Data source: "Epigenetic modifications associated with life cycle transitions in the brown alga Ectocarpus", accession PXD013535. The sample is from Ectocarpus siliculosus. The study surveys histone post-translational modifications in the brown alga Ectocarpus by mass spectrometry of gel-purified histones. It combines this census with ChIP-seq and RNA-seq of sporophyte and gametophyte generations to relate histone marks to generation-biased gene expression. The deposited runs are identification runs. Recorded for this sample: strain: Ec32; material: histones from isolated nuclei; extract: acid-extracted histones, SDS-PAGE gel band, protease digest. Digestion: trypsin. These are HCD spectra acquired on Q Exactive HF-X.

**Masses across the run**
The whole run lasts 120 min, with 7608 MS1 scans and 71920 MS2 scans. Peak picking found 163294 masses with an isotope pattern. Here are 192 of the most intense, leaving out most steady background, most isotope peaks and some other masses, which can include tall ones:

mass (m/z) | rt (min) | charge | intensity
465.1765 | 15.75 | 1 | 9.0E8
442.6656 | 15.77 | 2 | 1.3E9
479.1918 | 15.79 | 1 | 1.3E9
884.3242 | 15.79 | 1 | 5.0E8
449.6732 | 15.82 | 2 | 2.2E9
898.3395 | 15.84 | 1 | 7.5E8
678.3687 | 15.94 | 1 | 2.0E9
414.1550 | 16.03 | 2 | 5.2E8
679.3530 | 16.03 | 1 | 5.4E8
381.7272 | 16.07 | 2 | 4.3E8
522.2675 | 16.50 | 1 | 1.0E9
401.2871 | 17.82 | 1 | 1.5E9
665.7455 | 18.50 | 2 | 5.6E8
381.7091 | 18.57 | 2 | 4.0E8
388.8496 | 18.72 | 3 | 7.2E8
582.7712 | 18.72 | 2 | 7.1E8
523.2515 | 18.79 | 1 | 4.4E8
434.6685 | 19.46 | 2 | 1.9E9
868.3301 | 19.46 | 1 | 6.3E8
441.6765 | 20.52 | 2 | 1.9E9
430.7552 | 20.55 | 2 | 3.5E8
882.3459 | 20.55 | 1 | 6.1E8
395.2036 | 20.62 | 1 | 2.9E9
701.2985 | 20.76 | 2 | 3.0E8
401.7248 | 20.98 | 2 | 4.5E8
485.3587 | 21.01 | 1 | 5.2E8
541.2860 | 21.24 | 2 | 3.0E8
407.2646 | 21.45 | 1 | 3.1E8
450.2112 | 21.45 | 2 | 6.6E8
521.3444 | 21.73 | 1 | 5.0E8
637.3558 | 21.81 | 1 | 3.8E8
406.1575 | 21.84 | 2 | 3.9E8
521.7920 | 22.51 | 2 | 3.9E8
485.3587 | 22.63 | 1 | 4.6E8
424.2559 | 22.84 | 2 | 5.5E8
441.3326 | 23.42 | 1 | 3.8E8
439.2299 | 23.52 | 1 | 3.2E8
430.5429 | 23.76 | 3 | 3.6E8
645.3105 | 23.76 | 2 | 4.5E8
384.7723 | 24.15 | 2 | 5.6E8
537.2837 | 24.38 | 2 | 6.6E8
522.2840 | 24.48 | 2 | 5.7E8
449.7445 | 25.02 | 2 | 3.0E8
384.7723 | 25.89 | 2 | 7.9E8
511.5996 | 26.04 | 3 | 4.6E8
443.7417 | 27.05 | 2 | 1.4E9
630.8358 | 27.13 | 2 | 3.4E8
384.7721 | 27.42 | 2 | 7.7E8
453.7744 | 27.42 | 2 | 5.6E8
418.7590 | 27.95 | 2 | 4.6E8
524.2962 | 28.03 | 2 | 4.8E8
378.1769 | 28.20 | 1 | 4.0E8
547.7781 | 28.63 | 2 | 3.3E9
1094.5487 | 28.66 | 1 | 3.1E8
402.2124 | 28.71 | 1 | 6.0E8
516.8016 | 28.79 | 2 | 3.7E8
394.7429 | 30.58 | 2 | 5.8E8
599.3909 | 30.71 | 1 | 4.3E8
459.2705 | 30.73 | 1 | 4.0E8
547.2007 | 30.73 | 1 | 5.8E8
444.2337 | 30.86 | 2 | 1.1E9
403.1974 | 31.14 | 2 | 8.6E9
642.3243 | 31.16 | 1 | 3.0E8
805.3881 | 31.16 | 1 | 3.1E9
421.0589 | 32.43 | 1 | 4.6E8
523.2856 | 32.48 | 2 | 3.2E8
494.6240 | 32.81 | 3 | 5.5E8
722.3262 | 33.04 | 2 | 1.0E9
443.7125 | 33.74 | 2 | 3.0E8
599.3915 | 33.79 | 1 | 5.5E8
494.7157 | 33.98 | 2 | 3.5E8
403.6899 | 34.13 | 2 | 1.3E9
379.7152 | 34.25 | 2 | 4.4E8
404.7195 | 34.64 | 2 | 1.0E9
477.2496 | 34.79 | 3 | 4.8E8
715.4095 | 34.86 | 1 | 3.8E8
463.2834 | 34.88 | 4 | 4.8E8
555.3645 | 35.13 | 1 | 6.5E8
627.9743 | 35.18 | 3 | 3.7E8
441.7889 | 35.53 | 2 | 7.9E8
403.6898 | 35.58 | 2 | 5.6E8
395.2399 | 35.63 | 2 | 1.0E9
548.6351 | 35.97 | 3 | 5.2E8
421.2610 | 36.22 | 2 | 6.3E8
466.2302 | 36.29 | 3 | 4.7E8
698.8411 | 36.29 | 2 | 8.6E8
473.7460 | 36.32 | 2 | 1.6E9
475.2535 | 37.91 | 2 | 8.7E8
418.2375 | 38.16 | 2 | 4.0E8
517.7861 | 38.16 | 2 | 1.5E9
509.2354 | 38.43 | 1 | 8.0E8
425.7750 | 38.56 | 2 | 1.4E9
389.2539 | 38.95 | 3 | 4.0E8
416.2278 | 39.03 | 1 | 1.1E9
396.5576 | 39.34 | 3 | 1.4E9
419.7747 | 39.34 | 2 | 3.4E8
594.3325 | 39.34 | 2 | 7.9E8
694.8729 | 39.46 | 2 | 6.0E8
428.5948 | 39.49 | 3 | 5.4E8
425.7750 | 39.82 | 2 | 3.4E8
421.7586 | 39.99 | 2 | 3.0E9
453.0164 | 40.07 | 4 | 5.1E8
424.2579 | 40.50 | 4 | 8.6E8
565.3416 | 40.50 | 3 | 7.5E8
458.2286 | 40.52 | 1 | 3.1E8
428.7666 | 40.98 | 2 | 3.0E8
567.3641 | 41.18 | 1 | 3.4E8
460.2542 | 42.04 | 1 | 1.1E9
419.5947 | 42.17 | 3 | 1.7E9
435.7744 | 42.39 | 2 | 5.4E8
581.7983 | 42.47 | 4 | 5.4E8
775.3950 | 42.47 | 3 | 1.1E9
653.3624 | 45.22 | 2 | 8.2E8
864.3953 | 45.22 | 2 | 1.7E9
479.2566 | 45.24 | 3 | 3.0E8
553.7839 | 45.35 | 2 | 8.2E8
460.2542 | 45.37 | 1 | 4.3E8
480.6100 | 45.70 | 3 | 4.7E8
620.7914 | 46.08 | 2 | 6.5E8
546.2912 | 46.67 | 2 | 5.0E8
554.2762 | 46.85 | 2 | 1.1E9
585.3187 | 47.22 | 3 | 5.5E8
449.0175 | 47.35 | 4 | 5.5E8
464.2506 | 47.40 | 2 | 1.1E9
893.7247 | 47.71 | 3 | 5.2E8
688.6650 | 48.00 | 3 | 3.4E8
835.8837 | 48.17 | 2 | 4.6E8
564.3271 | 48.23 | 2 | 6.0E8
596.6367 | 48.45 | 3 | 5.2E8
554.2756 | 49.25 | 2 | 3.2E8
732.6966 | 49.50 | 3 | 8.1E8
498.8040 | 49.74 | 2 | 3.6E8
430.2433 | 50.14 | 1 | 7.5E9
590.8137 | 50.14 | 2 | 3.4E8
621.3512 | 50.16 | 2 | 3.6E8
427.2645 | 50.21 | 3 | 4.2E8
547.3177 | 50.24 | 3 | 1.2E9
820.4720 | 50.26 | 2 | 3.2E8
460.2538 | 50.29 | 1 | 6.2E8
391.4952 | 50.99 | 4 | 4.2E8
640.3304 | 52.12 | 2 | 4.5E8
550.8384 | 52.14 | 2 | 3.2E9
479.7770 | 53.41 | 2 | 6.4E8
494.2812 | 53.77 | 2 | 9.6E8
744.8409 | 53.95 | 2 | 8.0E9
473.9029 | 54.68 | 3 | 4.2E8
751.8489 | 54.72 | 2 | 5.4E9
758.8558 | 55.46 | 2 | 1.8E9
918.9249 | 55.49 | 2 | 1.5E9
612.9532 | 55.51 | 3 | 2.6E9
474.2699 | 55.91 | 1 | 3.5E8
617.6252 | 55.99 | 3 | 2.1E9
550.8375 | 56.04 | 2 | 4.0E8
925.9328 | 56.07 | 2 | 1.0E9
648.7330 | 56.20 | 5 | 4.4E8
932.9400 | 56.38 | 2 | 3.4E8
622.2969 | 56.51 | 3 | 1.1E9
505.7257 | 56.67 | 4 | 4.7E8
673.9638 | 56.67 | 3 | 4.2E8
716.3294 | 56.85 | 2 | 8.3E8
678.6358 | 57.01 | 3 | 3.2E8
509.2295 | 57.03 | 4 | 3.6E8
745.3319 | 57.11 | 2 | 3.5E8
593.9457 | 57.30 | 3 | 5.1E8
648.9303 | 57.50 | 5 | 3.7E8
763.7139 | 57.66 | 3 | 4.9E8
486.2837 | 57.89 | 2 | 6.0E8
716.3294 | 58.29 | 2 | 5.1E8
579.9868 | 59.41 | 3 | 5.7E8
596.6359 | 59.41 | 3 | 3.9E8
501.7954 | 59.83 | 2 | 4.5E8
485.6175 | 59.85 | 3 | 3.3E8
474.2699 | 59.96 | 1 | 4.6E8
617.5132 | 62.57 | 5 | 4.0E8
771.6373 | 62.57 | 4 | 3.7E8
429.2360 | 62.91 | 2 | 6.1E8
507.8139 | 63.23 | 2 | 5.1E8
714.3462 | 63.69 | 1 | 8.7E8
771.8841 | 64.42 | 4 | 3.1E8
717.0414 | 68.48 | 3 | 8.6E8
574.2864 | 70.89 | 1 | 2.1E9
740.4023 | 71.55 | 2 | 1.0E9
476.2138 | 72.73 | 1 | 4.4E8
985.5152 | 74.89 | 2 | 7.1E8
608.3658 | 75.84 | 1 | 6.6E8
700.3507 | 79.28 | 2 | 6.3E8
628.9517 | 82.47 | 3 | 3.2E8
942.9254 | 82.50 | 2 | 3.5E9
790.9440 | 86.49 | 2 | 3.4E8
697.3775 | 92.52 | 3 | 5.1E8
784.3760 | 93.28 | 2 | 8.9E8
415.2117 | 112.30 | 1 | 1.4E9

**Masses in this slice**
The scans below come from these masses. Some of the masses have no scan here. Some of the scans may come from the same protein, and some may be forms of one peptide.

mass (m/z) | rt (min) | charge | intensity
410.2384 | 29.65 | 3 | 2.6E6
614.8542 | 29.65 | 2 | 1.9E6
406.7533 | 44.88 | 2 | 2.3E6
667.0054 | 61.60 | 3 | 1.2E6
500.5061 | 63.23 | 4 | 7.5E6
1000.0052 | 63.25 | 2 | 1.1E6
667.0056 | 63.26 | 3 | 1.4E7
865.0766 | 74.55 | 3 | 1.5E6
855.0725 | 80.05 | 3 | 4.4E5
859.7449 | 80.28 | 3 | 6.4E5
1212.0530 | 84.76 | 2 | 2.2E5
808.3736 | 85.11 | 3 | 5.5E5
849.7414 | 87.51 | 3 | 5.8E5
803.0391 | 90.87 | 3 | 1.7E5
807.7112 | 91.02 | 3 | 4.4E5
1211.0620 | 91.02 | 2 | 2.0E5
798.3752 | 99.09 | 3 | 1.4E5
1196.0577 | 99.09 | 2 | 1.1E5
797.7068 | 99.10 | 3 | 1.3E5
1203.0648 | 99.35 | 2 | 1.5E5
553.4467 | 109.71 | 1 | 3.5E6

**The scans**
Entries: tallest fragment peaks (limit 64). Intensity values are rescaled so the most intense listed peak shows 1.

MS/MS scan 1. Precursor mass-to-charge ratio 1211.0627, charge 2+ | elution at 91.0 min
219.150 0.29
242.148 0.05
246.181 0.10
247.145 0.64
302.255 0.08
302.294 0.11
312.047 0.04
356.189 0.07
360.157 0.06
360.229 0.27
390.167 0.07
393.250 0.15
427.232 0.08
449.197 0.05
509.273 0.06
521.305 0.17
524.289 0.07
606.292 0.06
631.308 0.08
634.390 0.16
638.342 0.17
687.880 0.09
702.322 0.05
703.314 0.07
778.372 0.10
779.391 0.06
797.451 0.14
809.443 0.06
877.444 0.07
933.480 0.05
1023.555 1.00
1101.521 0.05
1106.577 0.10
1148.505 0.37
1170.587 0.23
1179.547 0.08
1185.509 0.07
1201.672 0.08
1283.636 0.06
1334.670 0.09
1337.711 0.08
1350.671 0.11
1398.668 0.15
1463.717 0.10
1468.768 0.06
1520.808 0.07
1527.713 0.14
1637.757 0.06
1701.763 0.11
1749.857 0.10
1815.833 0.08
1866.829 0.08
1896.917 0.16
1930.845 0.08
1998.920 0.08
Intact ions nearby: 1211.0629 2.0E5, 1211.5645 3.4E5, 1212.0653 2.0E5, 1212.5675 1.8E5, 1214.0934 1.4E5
What it could be:
1. VFIMDNC[Propionamide]EDLM[Oxidation]PEYLQFVK [strong, 90%]
Source protein: Heat shock protein 90 (HSP2, D7FJU9)
Matched peaks: 246.181 (y2), 393.250 (y3), 521.305 (y4), 634.390 (y5), 797.451 (y6), 1023.555 (y8), 1170.587 (y9), 1527.713 (y12), 1701.763 (y13), 1815.833 (y14), 1930.845 (y15), 247.145 (b2), 360.229 (b3), 606.292 (b5), 702.322 (b6-H2O), 703.314 (b6-NH3), 219.150 (a2), 242.148 (internal LQ), 360.157 (internal IMD), 390.167 (internal PEY), 631.308 (internal PEYLQ), 778.372 (internal PEYLQF)

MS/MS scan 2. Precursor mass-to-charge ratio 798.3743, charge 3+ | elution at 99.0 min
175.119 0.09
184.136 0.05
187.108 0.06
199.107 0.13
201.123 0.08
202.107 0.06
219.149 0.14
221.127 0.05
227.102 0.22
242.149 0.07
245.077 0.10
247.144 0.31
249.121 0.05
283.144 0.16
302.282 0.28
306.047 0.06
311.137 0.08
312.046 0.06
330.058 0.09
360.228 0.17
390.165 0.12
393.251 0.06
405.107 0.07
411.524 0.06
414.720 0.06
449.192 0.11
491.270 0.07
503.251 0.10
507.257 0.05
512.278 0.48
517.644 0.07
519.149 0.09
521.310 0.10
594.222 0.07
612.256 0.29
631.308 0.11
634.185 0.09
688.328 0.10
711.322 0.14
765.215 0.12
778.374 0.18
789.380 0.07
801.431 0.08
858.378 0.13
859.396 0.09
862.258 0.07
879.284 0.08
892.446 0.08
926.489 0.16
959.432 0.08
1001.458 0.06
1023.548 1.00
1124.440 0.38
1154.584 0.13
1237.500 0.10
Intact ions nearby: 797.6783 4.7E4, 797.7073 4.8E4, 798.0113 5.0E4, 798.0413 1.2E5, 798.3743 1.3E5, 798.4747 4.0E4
What it could be:
1. VFIMDNC[Carbamidomethyl]EDLMPEYLQFVK picked at isotope +2 [very strong, 98%]
Source protein: Heat shock protein 90 (HSP2, D7FJU9)
Matched peaks: 393.251 (y3), 521.310 (y4), 926.489 (y7), 1023.548 (y8), 512.278 (y8++), 1154.584 (y9), 247.144 (b2), 360.228 (b3), 491.270 (b4), 1124.440 (b9), 1237.500 (b10), 219.149 (a2), 199.107 (internal PE-CO), 227.102 (internal PE), 242.149 (internal LQ), 245.077 (internal ED), 390.165 (internal PEY), 405.107 (internal C[Carbamidomethyl]ED), 503.251 (internal PEYL), 519.149 (internal DNC[Carbamidomethyl]E), 631.308 (internal PEYLQ), 778.374 (internal PEYLQF)

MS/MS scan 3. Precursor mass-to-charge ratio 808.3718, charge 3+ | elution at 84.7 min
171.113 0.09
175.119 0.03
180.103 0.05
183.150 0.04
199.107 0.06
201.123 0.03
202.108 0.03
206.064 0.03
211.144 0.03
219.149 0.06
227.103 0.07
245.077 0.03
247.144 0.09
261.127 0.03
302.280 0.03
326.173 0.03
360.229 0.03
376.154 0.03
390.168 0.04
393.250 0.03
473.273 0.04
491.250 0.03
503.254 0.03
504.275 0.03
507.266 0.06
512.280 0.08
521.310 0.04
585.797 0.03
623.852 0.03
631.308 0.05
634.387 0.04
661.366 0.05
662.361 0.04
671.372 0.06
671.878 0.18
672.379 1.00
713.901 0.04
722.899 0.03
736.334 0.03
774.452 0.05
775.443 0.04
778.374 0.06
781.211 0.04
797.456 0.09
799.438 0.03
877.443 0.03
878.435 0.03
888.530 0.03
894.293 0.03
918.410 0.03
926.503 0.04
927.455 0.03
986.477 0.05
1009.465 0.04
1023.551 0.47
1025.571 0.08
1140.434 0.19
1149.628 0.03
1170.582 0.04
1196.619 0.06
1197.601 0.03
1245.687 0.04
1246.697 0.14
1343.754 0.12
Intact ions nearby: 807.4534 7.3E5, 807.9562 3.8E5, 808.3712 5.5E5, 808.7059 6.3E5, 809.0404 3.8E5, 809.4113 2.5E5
Relative to scan 1, the neutral mass is about 1.98 Da heavier. The peaks in common include scan 1's b2, b3, y3, y4, y5, y6, y8 and y9.
What it could be:
1. VFIM[Oxidation]DNC[Carbamidomethyl]EDLM[Oxidation]PEYLQFVK [very strong, 99%]
Source protein: Heat shock protein 90 (HSP2, D7FJU9)
Matched peaks: 393.250 (y3), 521.310 (y4), 634.387 (y5), 797.456 (y6), 926.503 (y7), 1023.551 (y8), 512.280 (y8++), 1170.582 (y9), 585.797 (y9++), 247.144 (b2), 360.229 (b3), 507.266 (b4), 736.334 (b6), 1140.434 (b9), 219.149 (a2), 376.154 (internal IM[Oxidation]D), 390.168 (internal PEY), 503.254 (internal PEYL), 631.308 (internal PEYLQ), 778.374 (internal PEYLQF)

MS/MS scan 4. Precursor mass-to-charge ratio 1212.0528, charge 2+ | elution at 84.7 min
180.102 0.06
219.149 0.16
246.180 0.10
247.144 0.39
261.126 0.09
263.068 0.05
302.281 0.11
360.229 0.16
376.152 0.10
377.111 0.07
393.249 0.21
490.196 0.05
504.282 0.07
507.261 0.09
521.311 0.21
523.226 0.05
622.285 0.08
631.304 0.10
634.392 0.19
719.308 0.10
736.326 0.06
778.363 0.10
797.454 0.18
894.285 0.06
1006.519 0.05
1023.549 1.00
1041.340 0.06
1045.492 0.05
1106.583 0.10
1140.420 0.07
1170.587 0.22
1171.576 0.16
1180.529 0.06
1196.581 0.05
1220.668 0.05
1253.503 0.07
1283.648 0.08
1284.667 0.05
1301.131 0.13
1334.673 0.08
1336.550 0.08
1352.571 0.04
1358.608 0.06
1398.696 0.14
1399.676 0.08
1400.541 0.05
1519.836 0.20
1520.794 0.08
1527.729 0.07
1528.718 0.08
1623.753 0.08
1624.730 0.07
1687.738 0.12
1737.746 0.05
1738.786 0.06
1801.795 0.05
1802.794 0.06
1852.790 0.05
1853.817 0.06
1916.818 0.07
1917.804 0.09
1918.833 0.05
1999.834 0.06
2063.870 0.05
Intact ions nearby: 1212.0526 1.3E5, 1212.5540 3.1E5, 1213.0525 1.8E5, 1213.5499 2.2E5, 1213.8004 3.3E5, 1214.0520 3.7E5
The same neutral mass as scan 3, at another charge and at about the same time. The peaks in common include scan 3's b6, b9, y3, y4, y5, y6, y8 and y9.
What it could be:
1. VFIM[Oxidation]DNC[Carbamidomethyl]EDLM[Oxidation]PEYLQFVK [very strong, 99%]
Source protein: Heat shock protein 90 (HSP2, D7FJU9)
Matched peaks: 246.180 (y2), 393.249 (y3), 521.311 (y4), 634.392 (y5), 797.454 (y6), 1023.549 (y8), 1170.587 (y9), 1283.648 (y10), 1398.696 (y11), 1527.729 (y12), 1687.738 (y13), 1801.795 (y14), 1916.818 (y15), 2063.870 (y16), 247.144 (b2), 360.229 (b3), 507.261 (b4), 622.285 (b5), 736.326 (b6), 1140.420 (b9), 1253.503 (b10), 1400.541 (b11), 504.282 (y4-NH3), 1006.519 (y8-NH3), 1106.583 (y9-CH4SO), 719.308 (b6-NH3), 1336.550 (b11-CH4SO), 219.149 (a2), 261.126 (internal IM[Oxidation]), 263.068 (internal M[Oxidation]D), 376.152 (internal IM[Oxidation]D), 377.111 (internal M[Oxidation]DN), 490.196 (internal IM[Oxidation]DN), 631.304 (internal PEYLQ), 1802.794 (y14 isotope)

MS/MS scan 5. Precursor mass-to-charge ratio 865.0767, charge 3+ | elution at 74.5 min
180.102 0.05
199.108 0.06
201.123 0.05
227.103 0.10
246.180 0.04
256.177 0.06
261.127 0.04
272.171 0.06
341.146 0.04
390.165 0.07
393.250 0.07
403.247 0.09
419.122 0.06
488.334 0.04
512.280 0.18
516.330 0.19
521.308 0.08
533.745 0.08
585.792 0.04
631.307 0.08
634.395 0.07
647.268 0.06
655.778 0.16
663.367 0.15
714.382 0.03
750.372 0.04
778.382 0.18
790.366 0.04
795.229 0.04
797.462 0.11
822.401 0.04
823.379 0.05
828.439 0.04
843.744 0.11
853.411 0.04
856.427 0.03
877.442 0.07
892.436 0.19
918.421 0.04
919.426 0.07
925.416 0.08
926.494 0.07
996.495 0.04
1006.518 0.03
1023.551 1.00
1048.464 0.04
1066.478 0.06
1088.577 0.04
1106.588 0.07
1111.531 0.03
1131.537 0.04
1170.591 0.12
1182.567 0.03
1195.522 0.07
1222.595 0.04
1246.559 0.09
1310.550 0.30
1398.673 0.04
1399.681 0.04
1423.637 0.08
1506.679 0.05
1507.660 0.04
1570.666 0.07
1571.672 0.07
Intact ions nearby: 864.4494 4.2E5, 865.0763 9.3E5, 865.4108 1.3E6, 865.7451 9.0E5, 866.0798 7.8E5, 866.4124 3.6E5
Against scan 3, this peptide measures about 170.11 Da heavier. The peaks in common include scan 3's y4, y5, y6, y7, y8, y8++, y9 and y9++. Moved by the same mass: scan 3's b9 to 1310.550 (b10 here).
What it could be:
1. RVFIM[Oxidation]DNC[Carbamidomethyl]E[Methyl]DLM[Oxidation]PEYLQFVK [moderate, 75%]
2. RVFIM[Oxidation]D[Methyl]NC[Carbamidomethyl]EDLM[Oxidation]PEYLQFVK [very weak, 15%]
The peaks do not settle the modification site.
Source protein: Heat shock protein 90 (HSP2, D7FJU9)
Matched peaks for the leading candidate: 246.180 (y2), 393.250 (y3), 521.308 (y4), 634.395 (y5), 797.462 (y6), 926.494 (y7), 1023.551 (y8), 512.280 (y8++), 1170.591 (y9), 585.792 (y9++), 256.177 (b2), 403.247 (b3), 516.330 (b4), 663.367 (b5), 778.382 (b6), 892.436 (b7), 1195.522 (b9), 1310.550 (b10), 655.778 (b10++), 1423.637 (b11), 1570.666 (b12), 1006.518 (y8-NH3), 1106.588 (y9-CH4SO), 828.439 (b7-CH4SO), 1246.559 (b10-CH4SO), 647.268 (b10-NH3++), 1506.679 (b12-CH4SO), 488.334 (a4), 843.744 (prec-CH4SO+++), 199.108 (internal PE-CO), 227.103 (internal PE), 261.127 (internal IM[Oxidation]), 390.165 (internal PEY), 419.122 (internal C[Carbamidomethyl]E[Methyl]D), 631.307 (internal PEYLQ), 1571.672 (b12 isotope)

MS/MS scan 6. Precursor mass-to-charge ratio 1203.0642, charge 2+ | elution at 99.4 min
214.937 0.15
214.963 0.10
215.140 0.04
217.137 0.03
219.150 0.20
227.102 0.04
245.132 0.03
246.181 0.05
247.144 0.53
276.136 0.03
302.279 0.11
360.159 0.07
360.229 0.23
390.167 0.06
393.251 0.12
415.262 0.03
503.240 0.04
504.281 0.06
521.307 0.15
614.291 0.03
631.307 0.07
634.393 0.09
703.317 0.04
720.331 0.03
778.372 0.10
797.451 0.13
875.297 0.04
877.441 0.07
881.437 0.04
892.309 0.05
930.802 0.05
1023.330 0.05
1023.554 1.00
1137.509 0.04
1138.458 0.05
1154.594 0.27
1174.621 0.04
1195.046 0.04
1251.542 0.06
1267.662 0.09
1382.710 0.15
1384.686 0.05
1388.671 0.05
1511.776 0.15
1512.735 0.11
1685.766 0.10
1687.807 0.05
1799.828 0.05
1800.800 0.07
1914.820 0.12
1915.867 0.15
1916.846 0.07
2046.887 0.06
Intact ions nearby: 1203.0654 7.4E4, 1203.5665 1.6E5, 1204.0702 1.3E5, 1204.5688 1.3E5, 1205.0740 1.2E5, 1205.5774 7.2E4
Compared with scan 1, this peptide measures about 16.00 Da lighter. Shared peaks include scan 1's b2, b3, y2, y3, y4, y5, y6 and y8. Moved by the same mass: that scan's y9 to 1154.594, y13 to 1685.766, y14 to 1799.828.
What it could be:
1. VFIMDNC[Propionamide]EDLMPEYLQFVK [moderate, 75%]
Source protein: Heat shock protein 90 (HSP2, D7FJU9), if the peptide is right
Matched peaks: 246.181 (y2), 393.251 (y3), 521.307 (y4), 634.393 (y5), 797.451 (y6), 1023.554 (y8), 1154.594 (y9), 1267.662 (y10), 1382.710 (y11), 1685.766 (y13), 1799.828 (y14), 247.144 (b2), 360.229 (b3), 720.331 (b6), 1138.458 (b9), 1251.542 (b10), 504.281 (y4-NH3), 703.317 (b6-NH3), 219.150 (a2), 217.137 (internal IM-CO), 227.102 (internal PE), 245.132 (internal IM), 276.136 (internal QF), 360.159 (internal IMD), 390.167 (internal PEY), 631.307 (internal PEYLQ), 778.372 (internal PEYLQF)

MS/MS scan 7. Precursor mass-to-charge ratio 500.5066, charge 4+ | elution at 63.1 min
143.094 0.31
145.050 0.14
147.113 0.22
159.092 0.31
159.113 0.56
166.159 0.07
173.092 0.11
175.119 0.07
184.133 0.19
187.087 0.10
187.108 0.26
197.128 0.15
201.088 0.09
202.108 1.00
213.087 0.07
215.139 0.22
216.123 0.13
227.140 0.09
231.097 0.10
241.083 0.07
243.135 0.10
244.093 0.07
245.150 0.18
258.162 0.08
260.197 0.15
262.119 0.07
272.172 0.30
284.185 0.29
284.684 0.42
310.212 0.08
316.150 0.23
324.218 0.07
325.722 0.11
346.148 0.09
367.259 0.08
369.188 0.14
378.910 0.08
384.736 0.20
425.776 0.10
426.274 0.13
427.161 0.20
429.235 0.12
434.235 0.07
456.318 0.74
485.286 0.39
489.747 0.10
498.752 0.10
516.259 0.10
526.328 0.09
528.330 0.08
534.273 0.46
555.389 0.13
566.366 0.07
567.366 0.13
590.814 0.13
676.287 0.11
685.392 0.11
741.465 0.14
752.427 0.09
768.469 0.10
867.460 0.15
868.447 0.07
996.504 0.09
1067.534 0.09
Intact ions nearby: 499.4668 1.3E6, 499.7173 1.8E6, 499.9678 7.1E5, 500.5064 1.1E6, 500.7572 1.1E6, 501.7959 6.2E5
What it could be:
1. SVELFNELAEDADKYKK [very strong, 99%]
Source protein: Heat shock protein 90 (HSP2, D7FJU9)
Matched peaks: 147.113 (y1), 566.366 (y4), 752.427 (y6), 867.460 (y7), 434.235 (y7++), 996.504 (y8), 498.752 (y8++), 1067.534 (y9), 534.273 (y9++), 590.814 (y10++), 187.108 (b2), 316.150 (b3), 429.235 (b4), 489.747 (y8-H2O++), 159.113 (a2)

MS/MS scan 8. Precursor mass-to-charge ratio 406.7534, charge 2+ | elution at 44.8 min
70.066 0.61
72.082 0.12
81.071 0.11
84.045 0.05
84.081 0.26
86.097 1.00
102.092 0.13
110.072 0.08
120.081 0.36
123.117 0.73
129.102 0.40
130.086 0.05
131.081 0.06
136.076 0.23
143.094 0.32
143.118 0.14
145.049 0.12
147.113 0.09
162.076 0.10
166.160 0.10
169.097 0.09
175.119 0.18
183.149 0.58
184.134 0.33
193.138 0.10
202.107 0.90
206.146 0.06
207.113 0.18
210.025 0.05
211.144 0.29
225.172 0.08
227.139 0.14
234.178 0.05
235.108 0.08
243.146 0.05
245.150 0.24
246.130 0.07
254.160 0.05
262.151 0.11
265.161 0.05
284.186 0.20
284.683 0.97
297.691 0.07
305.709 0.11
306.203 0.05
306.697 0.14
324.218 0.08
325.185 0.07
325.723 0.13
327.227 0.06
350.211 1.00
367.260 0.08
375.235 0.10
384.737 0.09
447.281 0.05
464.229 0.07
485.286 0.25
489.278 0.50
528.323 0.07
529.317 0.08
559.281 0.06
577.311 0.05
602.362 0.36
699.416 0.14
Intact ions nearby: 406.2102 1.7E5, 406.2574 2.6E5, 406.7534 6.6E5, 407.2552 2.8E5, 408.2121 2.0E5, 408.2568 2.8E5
What it could be:
1. LPLNISR [very strong, 99%]
Source protein: Heat shock protein 90 (HSP2, D7FJU9)
Matched peaks: 175.119 (y1), 262.151 (y2), 375.235 (y3), 489.278 (y4), 602.362 (y5), 699.416 (y6), 350.211 (y6++), 211.144 (b2), 183.149 (a2), 325.185 (internal PLN), 70.066 (imm P), 86.097 (imm L/I)

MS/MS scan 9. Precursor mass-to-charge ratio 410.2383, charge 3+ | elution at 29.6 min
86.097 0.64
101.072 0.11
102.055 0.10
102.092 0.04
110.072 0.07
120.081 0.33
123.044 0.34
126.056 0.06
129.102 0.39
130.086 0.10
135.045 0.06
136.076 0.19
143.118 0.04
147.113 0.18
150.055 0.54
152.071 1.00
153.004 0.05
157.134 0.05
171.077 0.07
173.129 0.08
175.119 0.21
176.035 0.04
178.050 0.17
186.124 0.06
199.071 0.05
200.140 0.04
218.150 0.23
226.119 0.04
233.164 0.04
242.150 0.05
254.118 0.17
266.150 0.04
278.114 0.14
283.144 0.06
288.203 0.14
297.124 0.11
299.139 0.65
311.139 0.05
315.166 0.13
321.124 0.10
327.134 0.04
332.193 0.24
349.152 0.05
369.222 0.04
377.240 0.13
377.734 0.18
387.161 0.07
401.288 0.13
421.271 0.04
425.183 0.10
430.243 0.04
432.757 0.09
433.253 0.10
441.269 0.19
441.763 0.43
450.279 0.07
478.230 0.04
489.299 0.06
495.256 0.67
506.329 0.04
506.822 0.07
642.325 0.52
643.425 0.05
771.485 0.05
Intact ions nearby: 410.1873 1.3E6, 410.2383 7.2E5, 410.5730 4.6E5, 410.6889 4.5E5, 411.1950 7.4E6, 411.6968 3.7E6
What it could be:
1. ESLQQNKILR [very strong, 99%]
Source protein: Heat shock protein 90 (HSP2, D7FJU9)
Matched peaks: 175.119 (y1), 288.203 (y2), 401.288 (y3), 643.425 (y5), 771.485 (y6), 450.279 (y7++), 506.822 (y8++), 377.734 (y6-NH3++), 441.763 (y7-NH3++), 199.071 (b2-H2O), 102.055 (a1), 86.097 (imm L/I), 101.072 (imm Q)

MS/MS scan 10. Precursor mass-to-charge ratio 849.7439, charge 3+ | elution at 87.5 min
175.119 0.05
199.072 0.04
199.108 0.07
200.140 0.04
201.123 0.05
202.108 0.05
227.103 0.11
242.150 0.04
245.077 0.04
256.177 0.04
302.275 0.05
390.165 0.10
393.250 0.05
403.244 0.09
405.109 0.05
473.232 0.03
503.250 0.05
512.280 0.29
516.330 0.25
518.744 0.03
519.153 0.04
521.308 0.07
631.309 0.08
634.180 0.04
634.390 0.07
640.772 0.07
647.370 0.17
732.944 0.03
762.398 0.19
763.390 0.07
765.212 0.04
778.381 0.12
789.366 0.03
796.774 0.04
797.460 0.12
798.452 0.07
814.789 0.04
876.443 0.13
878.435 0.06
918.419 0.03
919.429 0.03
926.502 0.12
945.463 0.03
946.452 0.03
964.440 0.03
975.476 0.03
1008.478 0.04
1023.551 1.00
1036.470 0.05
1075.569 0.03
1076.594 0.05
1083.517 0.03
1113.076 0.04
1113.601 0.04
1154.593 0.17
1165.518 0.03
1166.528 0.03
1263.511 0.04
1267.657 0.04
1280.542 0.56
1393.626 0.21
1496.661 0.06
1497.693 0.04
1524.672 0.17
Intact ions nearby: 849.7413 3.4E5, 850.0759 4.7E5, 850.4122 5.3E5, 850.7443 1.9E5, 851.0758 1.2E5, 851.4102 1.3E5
Against scan 3, this peptide measures about 124.12 Da heavier. Recurring here: scan 3's y3, y4, y5, y6, y7, y8 and y8++.
What it could be:
1. RVFIMDNC[Carbamidomethyl]EDLMPEYLQFVK [very strong, 99%]
Source protein: Heat shock protein 90 (HSP2, D7FJU9)
Matched peaks: 393.250 (y3), 521.308 (y4), 634.390 (y5), 797.460 (y6), 926.502 (y7), 1023.551 (y8), 512.280 (y8++), 1154.593 (y9), 256.177 (b2), 403.244 (b3), 516.330 (b4), 647.370 (b5), 762.398 (b6), 876.443 (b7), 1036.470 (b8), 518.744 (b8++), 1165.518 (b9), 1280.542 (b10), 640.772 (b10++), 1393.626 (b11), 1524.672 (b12), 1263.511 (b10-NH3), 1008.478 (a8), 199.108 (internal PE-CO), 227.103 (internal PE), 242.150 (internal LQ), 245.077 (internal ED), 390.165 (internal PEY), 405.109 (internal C[Carbamidomethyl]ED), 503.250 (internal PEYL), 519.153 (internal DNC[Carbamidomethyl]E), 631.309 (internal PEYLQ), 778.381 (internal PEYLQF), 1166.528 (b9 isotope)

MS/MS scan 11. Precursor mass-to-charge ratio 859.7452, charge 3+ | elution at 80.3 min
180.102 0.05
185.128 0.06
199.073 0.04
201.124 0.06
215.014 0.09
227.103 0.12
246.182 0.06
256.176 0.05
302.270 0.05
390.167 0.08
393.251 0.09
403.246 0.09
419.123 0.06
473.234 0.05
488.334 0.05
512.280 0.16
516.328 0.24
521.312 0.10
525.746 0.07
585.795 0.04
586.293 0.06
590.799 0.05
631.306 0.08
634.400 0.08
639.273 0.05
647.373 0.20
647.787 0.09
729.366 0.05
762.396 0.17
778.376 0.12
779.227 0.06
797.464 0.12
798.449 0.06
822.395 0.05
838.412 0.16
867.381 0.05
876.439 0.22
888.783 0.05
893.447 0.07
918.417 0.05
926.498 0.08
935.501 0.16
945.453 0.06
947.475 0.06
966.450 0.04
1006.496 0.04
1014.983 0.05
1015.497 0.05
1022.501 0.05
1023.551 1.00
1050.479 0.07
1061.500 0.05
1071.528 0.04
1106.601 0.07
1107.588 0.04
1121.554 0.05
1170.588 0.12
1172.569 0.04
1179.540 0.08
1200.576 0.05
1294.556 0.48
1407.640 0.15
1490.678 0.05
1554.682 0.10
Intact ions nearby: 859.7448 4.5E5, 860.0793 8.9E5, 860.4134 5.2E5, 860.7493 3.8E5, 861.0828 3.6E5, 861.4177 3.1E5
Relative to scan 10, the neutral mass is about 30.00 Da heavier. Shared peaks include that scan's b7, y3, y4, y5, y6, y7, y8 and y8++. Shifted by that mass: scan 10's b12 to 1554.682.
What it could be:
1. RVFIMDNC[Carbamidomethyl]E[Methyl]DLM[Oxidation]PEYLQFVK [moderate, 80%]
2. RVFIMDNC[Carbamidomethyl]ED[Methyl]LM[Oxidation]PEYLQFVK [very weak, 15%]
The peaks do not settle the modification site.
Source protein: Heat shock protein 90 (HSP2, D7FJU9)
Matched peaks for the leading candidate: 246.182 (y2), 393.251 (y3), 521.312 (y4), 634.400 (y5), 797.464 (y6), 926.498 (y7), 1023.551 (y8), 512.280 (y8++), 1170.588 (y9), 585.795 (y9++), 256.176 (b2), 403.246 (b3), 516.328 (b4), 647.373 (b5), 762.396 (b6), 876.439 (b7), 1179.540 (b9), 1294.556 (b10), 647.787 (b10++), 1407.640 (b11), 1554.682 (b12), 639.273 (b10-NH3++), 1490.678 (b12-CH4SO), 488.334 (a4), 838.412 (prec-CH4SO+++), 227.103 (internal PE), 390.167 (internal PEY), 419.123 (internal C[Carbamidomethyl]E[Methyl]D), 631.306 (internal PEYLQ), 778.376 (internal PEYLQF), 586.293 (y9++ isotope)

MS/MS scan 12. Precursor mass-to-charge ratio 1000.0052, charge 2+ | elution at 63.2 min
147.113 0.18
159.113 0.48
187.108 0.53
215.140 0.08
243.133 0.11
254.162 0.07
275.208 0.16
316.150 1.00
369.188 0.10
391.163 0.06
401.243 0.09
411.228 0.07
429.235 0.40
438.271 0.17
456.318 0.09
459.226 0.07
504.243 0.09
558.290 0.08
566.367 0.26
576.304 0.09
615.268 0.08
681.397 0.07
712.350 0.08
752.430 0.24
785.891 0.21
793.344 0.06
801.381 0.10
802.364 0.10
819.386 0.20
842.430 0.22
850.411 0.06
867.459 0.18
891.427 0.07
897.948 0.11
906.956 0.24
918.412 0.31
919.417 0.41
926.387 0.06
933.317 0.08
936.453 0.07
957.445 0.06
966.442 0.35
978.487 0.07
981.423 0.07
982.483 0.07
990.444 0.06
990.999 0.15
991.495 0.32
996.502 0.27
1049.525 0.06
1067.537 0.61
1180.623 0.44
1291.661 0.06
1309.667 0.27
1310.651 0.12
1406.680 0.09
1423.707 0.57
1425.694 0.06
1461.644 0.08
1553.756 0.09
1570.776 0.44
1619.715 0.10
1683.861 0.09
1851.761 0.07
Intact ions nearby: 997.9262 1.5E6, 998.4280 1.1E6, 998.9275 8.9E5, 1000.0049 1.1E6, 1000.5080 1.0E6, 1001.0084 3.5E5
The same neutral mass as scan 7, at another charge and at about the same time. Recurring here: that scan's b3, b4, y1, y4, y6, y7, y8 and y9.
What it could be:
1. SVELFNELAEDADKYKK [very strong, 99%]
Source protein: Heat shock protein 90 (HSP2, D7FJU9)
Matched peaks: 147.113 (y1), 275.208 (y2), 438.271 (y3), 566.367 (y4), 681.397 (y5), 752.430 (y6), 867.459 (y7), 996.502 (y8), 1067.537 (y9), 1180.623 (y10), 1309.667 (y11), 1423.707 (y12), 712.350 (y12++), 1570.776 (y13), 785.891 (y13++), 1683.861 (y14), 842.430 (y14++), 906.956 (y15++), 187.108 (b2), 316.150 (b3), 429.235 (b4), 576.304 (b5), 819.386 (b7), 978.487 (y8-H2O), 1049.525 (y9-H2O), 1291.661 (y11-H2O), 1406.680 (y12-NH3), 1553.756 (y13-NH3), 897.948 (y15-H2O++), 411.228 (b4-H2O), 558.290 (b5-H2O), 801.381 (b7-H2O), 802.364 (b7-NH3), 159.113 (a2), 401.243 (a4), 990.999 (prec-H2O++), 991.495 (prec-NH3++), 215.140 (internal EL-CO), 243.133 (internal EL), 391.163 (internal FNE), 504.243 (internal ELFN)

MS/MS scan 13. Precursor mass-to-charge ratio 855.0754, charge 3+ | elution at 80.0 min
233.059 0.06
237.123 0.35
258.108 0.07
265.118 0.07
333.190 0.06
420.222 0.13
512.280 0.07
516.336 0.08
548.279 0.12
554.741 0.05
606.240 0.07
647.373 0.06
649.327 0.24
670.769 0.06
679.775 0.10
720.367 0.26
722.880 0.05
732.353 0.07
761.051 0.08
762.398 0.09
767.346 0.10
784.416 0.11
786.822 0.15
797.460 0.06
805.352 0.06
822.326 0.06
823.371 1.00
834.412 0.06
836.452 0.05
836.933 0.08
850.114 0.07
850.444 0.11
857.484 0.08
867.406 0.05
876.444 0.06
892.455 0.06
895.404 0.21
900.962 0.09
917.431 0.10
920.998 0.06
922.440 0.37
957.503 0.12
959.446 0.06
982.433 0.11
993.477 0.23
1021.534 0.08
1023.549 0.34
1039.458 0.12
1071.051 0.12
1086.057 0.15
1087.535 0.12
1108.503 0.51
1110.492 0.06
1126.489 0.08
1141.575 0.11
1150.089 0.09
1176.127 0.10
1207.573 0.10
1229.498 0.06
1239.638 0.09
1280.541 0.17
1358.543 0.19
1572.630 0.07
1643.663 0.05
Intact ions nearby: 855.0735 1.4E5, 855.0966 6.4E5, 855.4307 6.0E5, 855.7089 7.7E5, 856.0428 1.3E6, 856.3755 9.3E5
Against scan 10, this peptide measures about 15.99 Da heavier. Shared peaks include that scan's b4, b5, b6, b7, b10, y6, y8 and y8++.
What it could be:
1. RVFIMDNC[Carbamidomethyl]EDLM[Oxidation]PEYLQFVK [strong, 90%]
Source protein: Heat shock protein 90 (HSP2, D7FJU9)
Matched peaks: 797.460 (y6), 1023.549 (y8), 512.280 (y8++), 516.336 (b4), 647.373 (b5), 762.398 (b6), 876.444 (b7), 1280.541 (b10)

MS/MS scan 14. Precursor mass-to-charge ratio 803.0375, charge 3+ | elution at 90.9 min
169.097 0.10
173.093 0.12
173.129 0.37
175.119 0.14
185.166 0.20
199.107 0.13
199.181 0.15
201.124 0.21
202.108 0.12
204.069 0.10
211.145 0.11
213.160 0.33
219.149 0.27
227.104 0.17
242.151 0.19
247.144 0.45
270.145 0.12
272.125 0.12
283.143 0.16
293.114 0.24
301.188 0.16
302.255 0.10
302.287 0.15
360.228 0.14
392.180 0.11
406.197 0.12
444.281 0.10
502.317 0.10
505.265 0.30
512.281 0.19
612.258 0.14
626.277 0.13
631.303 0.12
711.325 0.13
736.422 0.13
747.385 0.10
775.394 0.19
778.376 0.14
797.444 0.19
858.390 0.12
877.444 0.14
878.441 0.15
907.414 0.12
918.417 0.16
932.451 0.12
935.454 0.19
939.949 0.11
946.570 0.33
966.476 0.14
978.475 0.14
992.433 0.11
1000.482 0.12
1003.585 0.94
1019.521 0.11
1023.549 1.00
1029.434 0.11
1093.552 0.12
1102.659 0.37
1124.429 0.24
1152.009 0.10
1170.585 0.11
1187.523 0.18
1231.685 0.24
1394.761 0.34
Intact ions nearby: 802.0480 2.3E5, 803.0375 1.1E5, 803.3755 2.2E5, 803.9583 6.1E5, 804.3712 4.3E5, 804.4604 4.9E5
Against scan 4, the neutral mass is about 16.00 Da lighter. Shared peaks include that scan's b2, b3, y8 and y9. Shifted by that mass: scan 4's b9 to 1124.429.
What it could be:
1. VFIMDNC[Carbamidomethyl]EDLM[Oxidation]PEYLQFVK [strong, 90%]
Source protein: Heat shock protein 90 (HSP2, D7FJU9)
Matched peaks: 1023.549 (y8), 512.281 (y8++), 1170.585 (y9), 247.144 (b2), 360.228 (b3), 1124.429 (b9), 219.149 (a2), 406.197 (internal EYL), 778.376 (internal PEYLQF)
Probable co-eluting peptide: VLYEVGPIAYLIEK, charge 2, m/z 803.96; its peaks: 213.160 (b2), 505.265 (b4), 736.422 (y6), 1003.585 (y9), 1231.685 (y11), 1394.761 (y12)

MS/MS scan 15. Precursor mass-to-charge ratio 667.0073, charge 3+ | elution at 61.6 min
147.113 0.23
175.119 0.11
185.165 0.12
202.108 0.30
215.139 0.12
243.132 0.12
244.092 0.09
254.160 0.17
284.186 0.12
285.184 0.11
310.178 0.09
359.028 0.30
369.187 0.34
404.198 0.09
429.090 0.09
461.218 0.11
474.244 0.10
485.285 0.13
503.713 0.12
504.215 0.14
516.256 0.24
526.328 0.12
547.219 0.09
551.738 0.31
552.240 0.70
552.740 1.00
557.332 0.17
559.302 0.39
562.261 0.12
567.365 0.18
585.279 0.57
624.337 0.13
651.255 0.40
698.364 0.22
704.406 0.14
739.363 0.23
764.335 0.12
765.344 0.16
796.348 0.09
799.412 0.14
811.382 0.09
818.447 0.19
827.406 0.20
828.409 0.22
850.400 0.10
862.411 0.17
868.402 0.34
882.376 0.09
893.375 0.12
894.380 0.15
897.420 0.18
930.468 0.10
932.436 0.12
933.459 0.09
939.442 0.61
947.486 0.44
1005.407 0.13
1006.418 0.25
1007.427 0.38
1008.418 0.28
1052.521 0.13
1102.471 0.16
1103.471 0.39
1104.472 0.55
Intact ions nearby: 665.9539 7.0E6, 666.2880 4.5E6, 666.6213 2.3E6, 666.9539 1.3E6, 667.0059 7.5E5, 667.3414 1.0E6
What it could be:
1. KSVELFNELAEDADKYK [very strong, 99%]
Source protein: Heat shock protein 90 (HSP2, D7FJU9)
Matched peaks: 147.113 (y1), 310.178 (y2), 624.337 (y5), 739.363 (y6), 868.402 (y7), 939.442 (y8), 1052.521 (y9), 557.332 (b5), 704.406 (b6), 818.447 (b7), 947.486 (b8), 474.244 (b8++), 850.400 (y7-H2O), 461.218 (y8-H2O++), 930.468 (b8-NH3)

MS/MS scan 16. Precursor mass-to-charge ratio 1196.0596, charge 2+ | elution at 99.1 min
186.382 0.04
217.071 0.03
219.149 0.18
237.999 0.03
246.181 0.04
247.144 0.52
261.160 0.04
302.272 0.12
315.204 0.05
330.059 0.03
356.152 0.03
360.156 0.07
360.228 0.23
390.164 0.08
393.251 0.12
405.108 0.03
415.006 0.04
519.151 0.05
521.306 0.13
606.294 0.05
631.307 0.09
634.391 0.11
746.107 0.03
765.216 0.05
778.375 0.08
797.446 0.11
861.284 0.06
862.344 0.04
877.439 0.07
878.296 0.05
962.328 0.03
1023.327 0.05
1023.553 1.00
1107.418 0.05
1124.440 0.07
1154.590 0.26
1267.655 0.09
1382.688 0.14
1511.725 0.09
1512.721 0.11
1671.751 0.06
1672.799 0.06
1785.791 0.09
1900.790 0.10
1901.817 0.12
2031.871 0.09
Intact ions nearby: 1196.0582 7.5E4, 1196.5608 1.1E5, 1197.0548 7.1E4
Relative to scan 14, this peptide measures about 15.99 Da lighter. Shared peaks include that scan's b2, b3, b9 and y8. Shifted by that mass: that scan's y9 to 1154.590.
What it could be:
1. VFIMDNC[Carbamidomethyl]EDLMPEYLQFVK [very strong, 99%]
Source protein: Heat shock protein 90 (HSP2, D7FJU9)
Matched peaks: 246.181 (y2), 393.251 (y3), 521.306 (y4), 634.391 (y5), 797.446 (y6), 1023.553 (y8), 1154.590 (y9), 1267.655 (y10), 1382.688 (y11), 1511.725 (y12), 1671.751 (y13), 1785.791 (y14), 2031.871 (y16), 247.144 (b2), 360.228 (b3), 606.294 (b5), 1124.440 (b9), 862.344 (b7-H2O), 1107.418 (b9-NH3), 219.149 (a2), 261.160 (internal FI), 360.156 (internal IMD), 390.164 (internal PEY), 405.108 (internal C[Carbamidomethyl]ED), 519.151 (internal DNC[Carbamidomethyl]E), 631.307 (internal PEYLQ), 778.375 (internal PEYLQF), 1512.721 (y12 isotope)

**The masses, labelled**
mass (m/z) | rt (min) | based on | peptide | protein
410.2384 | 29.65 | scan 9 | ESLQQNKILR | HSP2
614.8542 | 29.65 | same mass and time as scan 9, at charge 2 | ESLQQNKILR | HSP2
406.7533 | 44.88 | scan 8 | LPLNISR | HSP2
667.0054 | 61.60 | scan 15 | KSVELFNELAEDADKYK | HSP2
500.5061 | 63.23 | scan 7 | SVELFNELAEDADKYKK | HSP2
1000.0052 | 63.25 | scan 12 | SVELFNELAEDADKYKK | HSP2
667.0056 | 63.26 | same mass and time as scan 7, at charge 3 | SVELFNELAEDADKYKK | HSP2
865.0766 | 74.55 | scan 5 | RVFIM[Oxidation]DNC[Carbamidomethyl]E[Methyl]DLM[Oxidation]PEYLQFVK (site uncertain) | HSP2
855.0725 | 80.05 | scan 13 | RVFIMDNC[Carbamidomethyl]EDLM[Oxidation]PEYLQFVK | HSP2
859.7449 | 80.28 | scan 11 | RVFIMDNC[Carbamidomethyl]E[Methyl]DLM[Oxidation]PEYLQFVK (site uncertain) | HSP2
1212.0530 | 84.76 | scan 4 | VFIM[Oxidation]DNC[Carbamidomethyl]EDLM[Oxidation]PEYLQFVK | HSP2
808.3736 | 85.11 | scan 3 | VFIM[Oxidation]DNC[Carbamidomethyl]EDLM[Oxidation]PEYLQFVK | HSP2
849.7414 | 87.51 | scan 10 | RVFIMDNC[Carbamidomethyl]EDLMPEYLQFVK | HSP2
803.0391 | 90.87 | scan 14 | VFIMDNC[Carbamidomethyl]EDLM[Oxidation]PEYLQFVK | HSP2
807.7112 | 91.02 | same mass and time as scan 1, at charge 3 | VFIMDNC[Propionamide]EDLM[Oxidation]PEYLQFVK | HSP2
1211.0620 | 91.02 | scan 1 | VFIMDNC[Propionamide]EDLM[Oxidation]PEYLQFVK | HSP2
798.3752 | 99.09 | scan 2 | VFIMDNC[Carbamidomethyl]EDLMPEYLQFVK picked at isotope +2 | HSP2
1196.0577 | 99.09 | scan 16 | VFIMDNC[Carbamidomethyl]EDLMPEYLQFVK | HSP2
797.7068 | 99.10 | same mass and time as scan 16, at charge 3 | VFIMDNC[Carbamidomethyl]EDLMPEYLQFVK | HSP2
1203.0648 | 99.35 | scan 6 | VFIMDNC[Propionamide]EDLMPEYLQFVK (uncertain) | HSP2, if the peptide is right
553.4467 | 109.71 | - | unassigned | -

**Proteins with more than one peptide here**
- Scans 1, 2, 3, 4, 5, 7, 8, 9, 10, 11, 12, 13, 14, 15 and 16: 6 peptides of Heat shock protein 90 (HSP2, D7FJU9). These scans cover residues 350-369, 377-393 and 402-419 of its 713 residues. Scan 6 may belong here too.